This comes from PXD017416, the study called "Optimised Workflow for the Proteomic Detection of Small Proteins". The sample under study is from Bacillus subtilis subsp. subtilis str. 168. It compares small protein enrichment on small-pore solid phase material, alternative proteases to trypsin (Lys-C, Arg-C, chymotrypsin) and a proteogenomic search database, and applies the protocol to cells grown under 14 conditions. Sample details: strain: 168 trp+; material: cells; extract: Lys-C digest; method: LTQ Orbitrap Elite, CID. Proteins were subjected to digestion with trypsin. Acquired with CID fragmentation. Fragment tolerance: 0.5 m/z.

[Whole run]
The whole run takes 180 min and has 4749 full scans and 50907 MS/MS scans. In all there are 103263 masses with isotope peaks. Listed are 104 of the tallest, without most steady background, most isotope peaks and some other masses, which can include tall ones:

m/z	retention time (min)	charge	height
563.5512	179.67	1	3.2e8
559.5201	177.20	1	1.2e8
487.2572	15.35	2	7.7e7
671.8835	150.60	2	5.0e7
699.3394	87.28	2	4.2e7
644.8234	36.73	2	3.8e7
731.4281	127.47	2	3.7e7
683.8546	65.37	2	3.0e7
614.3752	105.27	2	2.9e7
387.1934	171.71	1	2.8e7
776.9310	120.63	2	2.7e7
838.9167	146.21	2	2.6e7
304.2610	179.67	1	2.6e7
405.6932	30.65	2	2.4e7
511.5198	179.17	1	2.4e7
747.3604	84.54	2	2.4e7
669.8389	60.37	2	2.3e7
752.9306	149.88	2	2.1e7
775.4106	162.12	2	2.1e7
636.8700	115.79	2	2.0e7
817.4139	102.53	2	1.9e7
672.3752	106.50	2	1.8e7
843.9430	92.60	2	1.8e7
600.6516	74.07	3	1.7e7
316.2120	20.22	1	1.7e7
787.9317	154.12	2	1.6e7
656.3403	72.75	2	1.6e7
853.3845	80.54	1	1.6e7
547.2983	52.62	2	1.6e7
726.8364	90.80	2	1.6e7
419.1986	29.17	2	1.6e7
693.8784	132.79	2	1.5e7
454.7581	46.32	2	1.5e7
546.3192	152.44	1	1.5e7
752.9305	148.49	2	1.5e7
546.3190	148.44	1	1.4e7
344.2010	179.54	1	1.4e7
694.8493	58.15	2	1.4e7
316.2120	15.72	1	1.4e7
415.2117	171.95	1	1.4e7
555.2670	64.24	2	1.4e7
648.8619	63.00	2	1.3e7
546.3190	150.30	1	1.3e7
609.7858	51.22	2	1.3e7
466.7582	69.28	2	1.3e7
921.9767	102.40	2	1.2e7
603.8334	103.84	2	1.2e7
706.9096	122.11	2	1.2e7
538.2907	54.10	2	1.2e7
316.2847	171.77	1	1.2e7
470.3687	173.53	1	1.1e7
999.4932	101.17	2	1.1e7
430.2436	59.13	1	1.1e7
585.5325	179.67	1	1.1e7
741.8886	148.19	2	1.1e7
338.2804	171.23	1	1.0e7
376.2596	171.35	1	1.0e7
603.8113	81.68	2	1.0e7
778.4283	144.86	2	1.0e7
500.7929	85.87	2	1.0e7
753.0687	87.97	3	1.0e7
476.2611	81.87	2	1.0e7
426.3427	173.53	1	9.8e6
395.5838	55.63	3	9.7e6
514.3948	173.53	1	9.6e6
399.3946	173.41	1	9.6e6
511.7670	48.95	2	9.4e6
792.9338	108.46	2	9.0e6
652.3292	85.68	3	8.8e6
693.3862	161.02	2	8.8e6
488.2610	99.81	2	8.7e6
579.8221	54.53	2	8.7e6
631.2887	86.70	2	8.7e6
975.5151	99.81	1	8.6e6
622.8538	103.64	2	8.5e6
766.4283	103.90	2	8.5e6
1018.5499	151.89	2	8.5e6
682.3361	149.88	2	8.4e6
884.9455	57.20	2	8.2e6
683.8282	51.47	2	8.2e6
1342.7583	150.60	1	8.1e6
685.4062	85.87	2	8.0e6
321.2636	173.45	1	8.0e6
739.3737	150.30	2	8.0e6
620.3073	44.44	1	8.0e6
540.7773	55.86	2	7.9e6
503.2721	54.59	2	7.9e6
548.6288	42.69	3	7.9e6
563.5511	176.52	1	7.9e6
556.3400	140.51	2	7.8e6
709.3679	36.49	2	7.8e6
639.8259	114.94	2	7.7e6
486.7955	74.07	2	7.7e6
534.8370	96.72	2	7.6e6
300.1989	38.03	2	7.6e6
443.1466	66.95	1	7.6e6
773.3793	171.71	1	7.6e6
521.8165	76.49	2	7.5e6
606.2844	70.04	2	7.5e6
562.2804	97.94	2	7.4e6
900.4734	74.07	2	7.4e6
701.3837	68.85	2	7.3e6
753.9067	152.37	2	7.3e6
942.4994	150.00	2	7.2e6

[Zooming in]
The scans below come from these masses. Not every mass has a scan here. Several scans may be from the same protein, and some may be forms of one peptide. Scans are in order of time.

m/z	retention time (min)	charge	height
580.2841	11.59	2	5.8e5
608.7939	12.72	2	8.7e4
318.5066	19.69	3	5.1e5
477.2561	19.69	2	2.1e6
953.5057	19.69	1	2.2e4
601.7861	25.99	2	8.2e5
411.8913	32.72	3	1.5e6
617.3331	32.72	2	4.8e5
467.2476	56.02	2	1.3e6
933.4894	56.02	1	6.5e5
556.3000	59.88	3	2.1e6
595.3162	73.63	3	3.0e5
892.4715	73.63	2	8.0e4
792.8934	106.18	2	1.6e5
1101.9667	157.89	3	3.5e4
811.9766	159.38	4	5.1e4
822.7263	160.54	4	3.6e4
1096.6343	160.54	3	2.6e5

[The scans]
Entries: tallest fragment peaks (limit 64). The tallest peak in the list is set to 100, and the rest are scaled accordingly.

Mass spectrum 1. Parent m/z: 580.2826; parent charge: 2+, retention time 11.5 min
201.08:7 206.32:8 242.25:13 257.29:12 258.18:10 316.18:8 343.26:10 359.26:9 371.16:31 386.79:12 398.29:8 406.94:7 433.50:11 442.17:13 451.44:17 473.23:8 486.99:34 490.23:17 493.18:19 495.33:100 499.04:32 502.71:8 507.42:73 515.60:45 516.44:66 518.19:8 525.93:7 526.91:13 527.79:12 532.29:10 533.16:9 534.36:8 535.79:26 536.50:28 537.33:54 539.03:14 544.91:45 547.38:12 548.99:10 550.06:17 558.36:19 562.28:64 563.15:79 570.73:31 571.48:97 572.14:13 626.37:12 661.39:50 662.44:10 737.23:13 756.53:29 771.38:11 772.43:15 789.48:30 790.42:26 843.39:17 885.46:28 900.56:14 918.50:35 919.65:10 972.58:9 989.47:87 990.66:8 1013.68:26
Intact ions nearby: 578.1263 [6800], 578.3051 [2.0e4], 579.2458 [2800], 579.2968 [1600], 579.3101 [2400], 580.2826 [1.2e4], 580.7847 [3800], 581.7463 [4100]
Matched peaks:
661.39 → y6
789.48 → y7
918.50 → y8
989.47 → y9
495.33 → y9^2
544.91 → y10^2
242.25 → b3
371.16 → b4
756.53 → b7
885.46 → b8
1013.68 → b9
507.42 → b9^2
257.29 → y3-H2O
772.43 → y7-NH3
343.26 → a4
535.79 → b10^2 or y10-H2O^2
571.48 → precursor-H2O^2
662.44 → y6+i
919.65 → y8+i
990.66 → y9+i
Candidate: AVAEQKEEQGA
Assignment confidence: 99%

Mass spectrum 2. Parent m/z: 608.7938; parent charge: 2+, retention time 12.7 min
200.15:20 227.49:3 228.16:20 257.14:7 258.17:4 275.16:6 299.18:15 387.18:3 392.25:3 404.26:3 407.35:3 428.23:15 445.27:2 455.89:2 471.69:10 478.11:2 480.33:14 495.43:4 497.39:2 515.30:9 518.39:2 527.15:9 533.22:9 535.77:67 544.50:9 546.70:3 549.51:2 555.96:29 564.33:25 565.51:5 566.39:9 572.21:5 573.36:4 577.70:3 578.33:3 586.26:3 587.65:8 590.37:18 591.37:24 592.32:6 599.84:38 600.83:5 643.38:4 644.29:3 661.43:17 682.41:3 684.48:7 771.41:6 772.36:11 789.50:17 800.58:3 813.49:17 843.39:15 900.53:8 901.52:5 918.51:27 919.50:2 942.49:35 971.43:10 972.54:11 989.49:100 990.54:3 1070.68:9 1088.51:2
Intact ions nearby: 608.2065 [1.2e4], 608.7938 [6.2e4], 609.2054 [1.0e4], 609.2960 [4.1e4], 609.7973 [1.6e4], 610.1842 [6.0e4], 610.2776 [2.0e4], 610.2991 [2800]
Compared with scan 1, this peptide measures about 57.02 Da heavier. The peaks in common include that scan's y6, y7, y8, y9 and y9^2. Moved by the same mass: that scan's b3 to 299.18, b4 to 428.23, b7 to 813.49, b8 to 942.49, b9 to 1070.68.
Matched peaks:
275.16 → y3
404.26 → y4
533.22 → y5
661.43 → y6
789.50 → y7
918.51 → y8
989.49 → y9
495.43 → y9^2
1088.51 → y10
228.16 → b2
299.18 → b3
428.23 → b4
684.48 → b6
813.49 → b7
942.49 → b8
1070.68 → b9
564.33 → b10^2
257.14 → y3-H2O
387.18 → y4-NH3
515.30 → y5-H2O
643.38 → y6-H2O
771.41 → y7-H2O
772.36 → y7-NH3
900.53 → y8-H2O
971.43 → y9-H2O
972.54 → y9-NH3
200.15 → a2
535.77 → b9^2 or y10-H2O^2
599.84 → precursor-H2O^2
919.50 → y8+i
990.54 → y9+i
Candidate: [Carbamidomethyl]-AVAEQKEEQGA
Assignment confidence: 85%
Other possibilities: none of these [15%]

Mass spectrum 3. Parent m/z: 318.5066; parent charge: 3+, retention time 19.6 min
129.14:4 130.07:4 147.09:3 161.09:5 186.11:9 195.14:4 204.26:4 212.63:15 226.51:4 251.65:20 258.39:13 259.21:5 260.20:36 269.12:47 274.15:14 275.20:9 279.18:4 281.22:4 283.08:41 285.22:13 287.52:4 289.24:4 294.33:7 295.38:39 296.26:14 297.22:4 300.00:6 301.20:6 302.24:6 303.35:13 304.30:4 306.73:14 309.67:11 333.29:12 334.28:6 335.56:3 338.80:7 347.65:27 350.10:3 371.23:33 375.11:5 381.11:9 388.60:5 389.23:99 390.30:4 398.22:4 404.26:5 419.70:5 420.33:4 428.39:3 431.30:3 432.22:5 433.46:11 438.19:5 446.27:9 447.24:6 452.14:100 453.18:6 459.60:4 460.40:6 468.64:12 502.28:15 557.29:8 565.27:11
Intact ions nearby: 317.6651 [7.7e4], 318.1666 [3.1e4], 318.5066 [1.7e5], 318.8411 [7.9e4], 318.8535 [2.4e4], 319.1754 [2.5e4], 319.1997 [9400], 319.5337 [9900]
Matched peaks:
147.09 → y1
260.20 → y2
389.23 → y3
502.28 → y4
251.65 → y4^2
381.11 → b3
452.14 → b4
565.27 → b5
283.08 → b5^2
347.65 → b6^2
371.23 → y3-H2O
274.15 → b5-H2O^2
390.30 → y3+i
453.18 → b4+i
Candidate: NHEALEIK
Assignment confidence: 99%

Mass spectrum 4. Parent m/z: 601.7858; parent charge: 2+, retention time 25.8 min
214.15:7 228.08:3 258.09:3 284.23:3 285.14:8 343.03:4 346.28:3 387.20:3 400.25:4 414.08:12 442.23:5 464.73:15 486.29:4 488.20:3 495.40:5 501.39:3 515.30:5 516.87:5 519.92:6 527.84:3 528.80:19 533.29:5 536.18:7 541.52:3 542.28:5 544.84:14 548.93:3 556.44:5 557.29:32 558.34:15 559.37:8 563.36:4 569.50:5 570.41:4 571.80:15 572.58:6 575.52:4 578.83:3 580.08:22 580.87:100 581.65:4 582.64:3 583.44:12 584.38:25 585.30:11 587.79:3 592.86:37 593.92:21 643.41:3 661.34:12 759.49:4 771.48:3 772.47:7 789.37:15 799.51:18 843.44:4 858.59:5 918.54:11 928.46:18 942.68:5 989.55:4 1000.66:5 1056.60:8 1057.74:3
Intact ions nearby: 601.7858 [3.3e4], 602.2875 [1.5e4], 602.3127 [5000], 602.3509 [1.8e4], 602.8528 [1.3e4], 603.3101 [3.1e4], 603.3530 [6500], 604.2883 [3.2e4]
Against scan 2, this peptide measures about 14.02 Da lighter. Shared peaks include that scan's y5, y6, y7, y8, y9 and y9^2. Moved by the same mass: that scan's b2 to 214.15, b3 to 285.14, b4 to 414.08, b7 to 799.51, b8 to 928.46.
Matched peaks:
533.29 → y5
661.34 → y6
789.37 → y7
918.54 → y8
989.55 → y9
495.40 → y9^2
544.84 → y10^2
214.15 → b2
285.14 → b3
414.08 → b4
542.28 → b5
799.51 → b7
928.46 → b8
464.73 → b8^2
1056.60 → b9
528.80 → b9^2
557.29 → b10^2
258.09 → y3-NH3
387.20 → y4-NH3
515.30 → y5-H2O
643.41 → y6-H2O
592.86 → precursor-H2O^2
1057.74 → b9+i
Candidate: [Carbamyl]-AVAEQKEEQGA
Assignment confidence: 90%

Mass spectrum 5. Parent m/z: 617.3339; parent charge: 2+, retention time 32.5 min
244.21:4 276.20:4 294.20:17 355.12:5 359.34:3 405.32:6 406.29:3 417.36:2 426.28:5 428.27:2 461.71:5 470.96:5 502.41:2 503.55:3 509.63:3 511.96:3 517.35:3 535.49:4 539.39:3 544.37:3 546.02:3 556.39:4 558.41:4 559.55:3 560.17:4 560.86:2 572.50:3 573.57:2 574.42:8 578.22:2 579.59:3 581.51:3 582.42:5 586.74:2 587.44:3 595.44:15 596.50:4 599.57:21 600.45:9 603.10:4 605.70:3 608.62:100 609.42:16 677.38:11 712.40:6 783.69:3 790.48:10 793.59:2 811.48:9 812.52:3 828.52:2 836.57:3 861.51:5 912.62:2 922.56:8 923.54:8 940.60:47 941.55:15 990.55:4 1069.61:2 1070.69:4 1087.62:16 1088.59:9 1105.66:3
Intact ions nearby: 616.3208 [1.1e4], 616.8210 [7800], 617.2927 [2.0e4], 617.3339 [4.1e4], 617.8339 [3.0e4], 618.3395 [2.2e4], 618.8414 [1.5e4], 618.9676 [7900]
Matched peaks:
294.20 → y2
1105.66 → y9
712.40 → b6
811.48 → b7
940.60 → b8
1087.62 → b9
276.20 → y2-H2O
405.32 → y3-H2O
922.56 → b8-H2O
1069.61 → b9-H2O
608.62 → precursor-H2O^2
812.52 → b7+i
941.55 → b8+i
Candidate: QLREANVEFK
Assignment confidence: 98%

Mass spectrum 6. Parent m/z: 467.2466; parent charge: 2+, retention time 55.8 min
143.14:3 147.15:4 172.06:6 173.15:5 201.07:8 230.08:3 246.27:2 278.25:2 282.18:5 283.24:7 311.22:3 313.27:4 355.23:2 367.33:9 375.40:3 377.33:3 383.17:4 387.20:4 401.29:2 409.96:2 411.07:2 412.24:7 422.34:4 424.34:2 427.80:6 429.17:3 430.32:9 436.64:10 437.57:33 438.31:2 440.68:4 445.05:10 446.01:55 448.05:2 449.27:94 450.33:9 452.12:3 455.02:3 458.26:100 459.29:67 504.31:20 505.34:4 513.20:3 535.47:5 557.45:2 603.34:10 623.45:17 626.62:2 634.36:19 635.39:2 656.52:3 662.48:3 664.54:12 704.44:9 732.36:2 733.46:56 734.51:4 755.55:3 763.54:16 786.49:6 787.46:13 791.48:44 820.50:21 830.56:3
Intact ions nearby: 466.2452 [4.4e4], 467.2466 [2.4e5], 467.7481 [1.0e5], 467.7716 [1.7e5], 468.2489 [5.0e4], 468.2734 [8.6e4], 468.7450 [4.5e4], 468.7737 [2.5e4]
Matched peaks:
147.15 → y1
246.27 → y2
375.40 → y3
504.31 → y4
603.34 → y5
704.44 → y6
791.48 → y7
143.14 → b1
230.08 → b2
430.32 → b4
787.46 → b7
313.27 → b3-H2O
412.24 → b4-H2O
458.26 → precursor-H2O^2
505.34 → y4+i
Candidate: [Carbamyl]-VSTVEEVK
Assignment confidence: 85%
Other possibilities: none of these [15%]

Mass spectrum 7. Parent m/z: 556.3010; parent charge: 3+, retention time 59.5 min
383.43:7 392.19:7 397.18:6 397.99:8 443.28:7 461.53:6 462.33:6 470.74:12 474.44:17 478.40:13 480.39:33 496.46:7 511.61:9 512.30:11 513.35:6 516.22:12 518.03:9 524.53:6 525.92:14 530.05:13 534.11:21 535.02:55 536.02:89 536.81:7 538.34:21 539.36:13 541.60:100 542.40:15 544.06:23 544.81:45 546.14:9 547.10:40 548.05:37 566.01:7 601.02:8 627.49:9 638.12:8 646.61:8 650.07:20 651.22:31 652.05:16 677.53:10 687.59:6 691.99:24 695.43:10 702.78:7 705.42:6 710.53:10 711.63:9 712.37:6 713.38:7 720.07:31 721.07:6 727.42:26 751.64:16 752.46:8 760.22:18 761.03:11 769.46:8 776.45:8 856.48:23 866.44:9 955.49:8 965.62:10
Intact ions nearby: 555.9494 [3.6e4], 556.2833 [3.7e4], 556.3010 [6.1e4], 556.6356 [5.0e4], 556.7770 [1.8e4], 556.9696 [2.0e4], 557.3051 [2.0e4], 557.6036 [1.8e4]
Matched peaks:
727.42 → y5
856.48 → y6
955.49 → y7
478.40 → y7^2
713.38 → y11^2
712.37 → b6
470.74 → b8^2
392.19 → y3-NH3
Candidate: QLREANVEFK[Carbamyl]VYK
Assignment confidence: 75%
Other possibilities: QLREANVEFKVYK[Carbamyl] [10%]; none of these [15%]
Localization is not certain.

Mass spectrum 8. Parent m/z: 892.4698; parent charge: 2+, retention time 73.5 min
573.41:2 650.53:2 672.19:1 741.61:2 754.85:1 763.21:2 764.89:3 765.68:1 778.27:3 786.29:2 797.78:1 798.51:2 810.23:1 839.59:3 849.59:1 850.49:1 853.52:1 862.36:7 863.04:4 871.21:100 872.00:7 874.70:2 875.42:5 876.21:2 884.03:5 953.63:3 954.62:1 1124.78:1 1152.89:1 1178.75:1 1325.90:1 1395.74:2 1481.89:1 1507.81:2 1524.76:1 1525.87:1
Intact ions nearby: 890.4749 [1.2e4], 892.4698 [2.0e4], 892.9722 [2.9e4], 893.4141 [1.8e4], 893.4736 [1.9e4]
Matched peaks:
839.59 → y7
953.63 → y8
650.53 → y11^2
764.89 → y13^2
763.21 → b13^2
1507.81 → b13-NH3
954.62 → y8+i
Candidate: [Carbamyl]-VLNDFAKNHEALEIK
Assignment confidence: 35%
Other possibilities: VLNDFAK[Carbamyl]NHEALEIK [5%]; none of these [60%]
Localization is not certain.

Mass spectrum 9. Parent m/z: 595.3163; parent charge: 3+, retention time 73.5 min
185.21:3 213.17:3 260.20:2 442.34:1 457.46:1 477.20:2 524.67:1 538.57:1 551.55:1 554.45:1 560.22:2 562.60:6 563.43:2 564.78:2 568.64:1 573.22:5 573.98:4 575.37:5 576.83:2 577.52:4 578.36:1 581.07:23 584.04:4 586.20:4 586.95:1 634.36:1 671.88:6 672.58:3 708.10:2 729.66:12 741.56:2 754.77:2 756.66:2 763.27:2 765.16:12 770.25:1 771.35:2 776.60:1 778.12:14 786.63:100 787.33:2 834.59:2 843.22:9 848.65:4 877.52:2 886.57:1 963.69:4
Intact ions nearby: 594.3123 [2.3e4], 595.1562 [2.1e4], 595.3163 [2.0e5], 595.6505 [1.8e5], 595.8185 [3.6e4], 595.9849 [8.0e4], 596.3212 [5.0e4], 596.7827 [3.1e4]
Matched peaks:
573.22 → y5
477.20 → y8^2
671.88 → y11^2
729.66 → y12^2
786.63 → y13^2
843.22 → y14^2
213.17 → b2
185.21 → a2
Candidate: VLNDFAK[Carbamyl]NHEALEIK
Assignment confidence: 85%
Other possibilities: none of these [15%]

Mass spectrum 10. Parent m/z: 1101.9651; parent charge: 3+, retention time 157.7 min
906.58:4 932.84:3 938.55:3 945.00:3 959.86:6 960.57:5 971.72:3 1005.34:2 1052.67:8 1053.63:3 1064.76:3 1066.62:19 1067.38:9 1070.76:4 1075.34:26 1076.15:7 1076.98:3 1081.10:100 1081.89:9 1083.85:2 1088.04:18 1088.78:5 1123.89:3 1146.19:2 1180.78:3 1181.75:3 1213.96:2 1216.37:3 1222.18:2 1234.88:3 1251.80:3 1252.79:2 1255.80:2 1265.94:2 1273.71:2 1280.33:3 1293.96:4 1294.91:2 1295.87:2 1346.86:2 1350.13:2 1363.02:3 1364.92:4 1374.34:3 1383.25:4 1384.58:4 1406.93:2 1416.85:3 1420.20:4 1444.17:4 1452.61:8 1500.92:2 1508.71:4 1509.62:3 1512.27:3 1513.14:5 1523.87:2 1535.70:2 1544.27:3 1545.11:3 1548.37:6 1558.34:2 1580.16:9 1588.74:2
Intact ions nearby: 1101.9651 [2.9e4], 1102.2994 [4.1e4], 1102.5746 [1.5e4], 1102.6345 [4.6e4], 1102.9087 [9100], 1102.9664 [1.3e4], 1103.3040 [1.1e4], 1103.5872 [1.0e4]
Matched peaks:
1052.67 → y10
1251.80 → y12
1364.92 → y13
1180.78 → b11
1053.63 → y10+i
1181.75 → b11+i
1252.79 → y12+i
Candidate: [Carbamyl]-ALAELPSREGLLSM[Oxidation]LLSVLQAPVRNLALAAK
Assignment confidence: 30%
Other possibilities: none of these [70%]

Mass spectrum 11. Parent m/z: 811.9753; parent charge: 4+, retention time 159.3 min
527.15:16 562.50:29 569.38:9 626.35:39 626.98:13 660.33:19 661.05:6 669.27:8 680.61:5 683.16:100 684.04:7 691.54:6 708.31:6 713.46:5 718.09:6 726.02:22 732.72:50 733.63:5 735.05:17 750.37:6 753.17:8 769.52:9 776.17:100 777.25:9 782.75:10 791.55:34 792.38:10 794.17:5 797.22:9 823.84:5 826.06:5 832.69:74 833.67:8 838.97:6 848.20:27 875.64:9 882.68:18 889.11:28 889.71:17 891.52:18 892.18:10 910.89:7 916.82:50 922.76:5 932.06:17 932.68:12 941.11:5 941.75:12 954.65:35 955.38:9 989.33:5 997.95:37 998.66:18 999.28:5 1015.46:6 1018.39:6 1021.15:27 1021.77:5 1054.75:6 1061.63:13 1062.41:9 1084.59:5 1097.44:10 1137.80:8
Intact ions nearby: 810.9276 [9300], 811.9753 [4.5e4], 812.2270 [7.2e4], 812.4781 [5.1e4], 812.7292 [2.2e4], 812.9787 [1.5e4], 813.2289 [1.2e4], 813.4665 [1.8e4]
Matched peaks:
562.50 → y11^2
683.16 → y13^2
732.72 → y14^2
776.17 → y15^2
832.69 → y16^2
889.11 → y17^2
954.65 → y18^2
1054.75 → y20^2
916.82 → y26^3
1021.15 → y29^3
1137.80 → b11
735.05 → b14^2
791.55 → b15^2
848.20 → b16^2
891.52 → b17^2
941.11 → b18^2
1061.63 → b20^2
1097.44 → b21^2
882.68 → b17-H2O^2
932.06 → b18-H2O^2
569.38 → b11^2 or y6-NH3
626.35 → y12^2 or b12^2
997.95 → y19^2 or b19^2
Candidate: ALAELPSREGLLSMLLSVLQAPVRNLALAAK
Assignment confidence: 99%

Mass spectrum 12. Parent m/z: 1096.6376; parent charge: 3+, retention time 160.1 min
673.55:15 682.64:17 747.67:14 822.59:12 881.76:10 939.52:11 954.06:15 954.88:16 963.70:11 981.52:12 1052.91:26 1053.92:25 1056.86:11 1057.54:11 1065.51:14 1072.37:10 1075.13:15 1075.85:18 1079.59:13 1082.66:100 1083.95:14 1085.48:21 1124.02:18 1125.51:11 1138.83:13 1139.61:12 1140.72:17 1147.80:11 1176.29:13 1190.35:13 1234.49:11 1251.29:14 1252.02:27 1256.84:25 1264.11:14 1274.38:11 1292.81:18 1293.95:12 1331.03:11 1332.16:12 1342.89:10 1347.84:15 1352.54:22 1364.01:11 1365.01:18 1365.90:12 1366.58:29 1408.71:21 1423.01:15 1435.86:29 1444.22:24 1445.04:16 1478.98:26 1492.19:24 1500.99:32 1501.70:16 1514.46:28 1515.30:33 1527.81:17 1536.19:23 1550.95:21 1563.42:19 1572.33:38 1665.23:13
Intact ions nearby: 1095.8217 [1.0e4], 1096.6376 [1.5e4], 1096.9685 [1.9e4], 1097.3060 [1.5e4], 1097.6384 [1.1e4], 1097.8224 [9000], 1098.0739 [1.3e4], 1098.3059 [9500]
Matched peaks:
1052.91 → y10
1124.02 → y11
1252.02 → y12
1365.01 → y13
881.76 → b8
1082.66 → b20^2
1408.71 → b26^2
1444.22 → b27^2
1536.19 → b29^2
1364.01 → b13-NH3
1365.90 → y13+i
Candidate: [Carbamyl]-ALAELPSREGLLSMLLSVLQAPVRNLALAAK
Assignment confidence: 35%
Other possibilities: none of these [65%]

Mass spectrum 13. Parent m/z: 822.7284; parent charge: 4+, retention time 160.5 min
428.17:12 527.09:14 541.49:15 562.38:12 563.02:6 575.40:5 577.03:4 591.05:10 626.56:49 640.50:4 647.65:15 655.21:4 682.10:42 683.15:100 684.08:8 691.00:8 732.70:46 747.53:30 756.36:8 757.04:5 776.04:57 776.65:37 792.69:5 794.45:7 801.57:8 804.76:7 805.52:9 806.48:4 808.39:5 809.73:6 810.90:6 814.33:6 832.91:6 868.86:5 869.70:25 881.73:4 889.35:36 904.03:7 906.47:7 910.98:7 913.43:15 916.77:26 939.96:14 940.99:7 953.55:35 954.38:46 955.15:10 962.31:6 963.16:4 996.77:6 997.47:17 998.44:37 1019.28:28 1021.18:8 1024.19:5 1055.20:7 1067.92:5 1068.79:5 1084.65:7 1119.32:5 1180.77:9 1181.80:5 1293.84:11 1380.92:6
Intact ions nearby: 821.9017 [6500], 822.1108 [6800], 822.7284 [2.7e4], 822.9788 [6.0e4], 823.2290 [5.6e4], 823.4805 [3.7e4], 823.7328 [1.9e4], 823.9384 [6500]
Relative to scan 11, the neutral mass is about 43.01 Da heavier. Shared peaks include that scan's y11^2, y13^2, y14^2, y15^2, y17^2, y26^3 and y29^3. Shifted by that mass, divided by the ion's charge: scan 11's b11 to 1180.77, b16^2 to 869.70, b17^2 to 913.43.
Matched peaks:
527.09 → y10^2
562.38 → y11^2
626.56 → y12^2
683.15 → y13^2
732.70 → y14^2
776.04 → y15^2
889.35 → y17^2
998.44 → y19^2
916.77 → y26^3
997.47 → y28^3
1021.18 → y29^3
428.17 → b4
541.49 → b5
1180.77 → b11
591.05 → b11^2
1293.84 → b12
647.65 → b12^2
1380.92 → b13
691.00 → b13^2
869.70 → b16^2
913.43 → b17^2
1019.28 → b19^2
953.55 → b18-H2O^2
954.38 → y27^3 or y18^2
1181.80 → b11+i
Candidate: [Carbamyl]-ALAELPSREGLLSMLLSVLQAPVRNLALAAK
Assignment confidence: 75%
Other possibilities: none of these [25%]

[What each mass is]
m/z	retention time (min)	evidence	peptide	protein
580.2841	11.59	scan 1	AVAEQKEEQGA	rplJ
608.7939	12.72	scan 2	[Carbamidomethyl]-AVAEQKEEQGA	rplJ
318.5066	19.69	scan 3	NHEALEIK	rplJ
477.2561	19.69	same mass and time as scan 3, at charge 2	NHEALEIK	rplJ
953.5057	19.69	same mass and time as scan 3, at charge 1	NHEALEIK	rplJ
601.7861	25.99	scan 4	[Carbamyl]-AVAEQKEEQGA	rplJ
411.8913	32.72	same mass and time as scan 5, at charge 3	QLREANVEFK	rplJ
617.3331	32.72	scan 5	QLREANVEFK	rplJ
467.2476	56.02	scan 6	[Carbamyl]-VSTVEEVK	rplJ
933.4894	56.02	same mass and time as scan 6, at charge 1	[Carbamyl]-VSTVEEVK	rplJ
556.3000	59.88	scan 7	QLREANVEFK[Carbamyl]VYK (site uncertain)	rplJ
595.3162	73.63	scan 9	VLNDFAK[Carbamyl]NHEALEIK	rplJ
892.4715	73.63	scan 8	[Carbamyl]-VLNDFAKNHEALEIK (only a guess)	rplJ, if the peptide is right
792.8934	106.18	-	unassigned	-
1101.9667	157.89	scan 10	[Carbamyl]-ALAELPSREGLLSM[Oxidation]LLSVLQAPVRNLALAAK (only a guess)	rplJ, if the peptide is right
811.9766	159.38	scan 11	ALAELPSREGLLSMLLSVLQAPVRNLALAAK	rplJ
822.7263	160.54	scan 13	[Carbamyl]-ALAELPSREGLLSMLLSVLQAPVRNLALAAK (uncertain)	rplJ, if the peptide is right
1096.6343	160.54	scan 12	[Carbamyl]-ALAELPSREGLLSMLLSVLQAPVRNLALAAK (only a guess)	rplJ, if the peptide is right

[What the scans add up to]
- Scans 1, 2, 3, 4, 5, 6, 7, 9 and 11: 7 peptides of Large ribosomal subunit protein uL10 (rplJ, P42923). These scans cover residues 44-56, 95-109 and 117-166 of its 166 residues. Scans 8, 10, 12 and 13 may belong here too.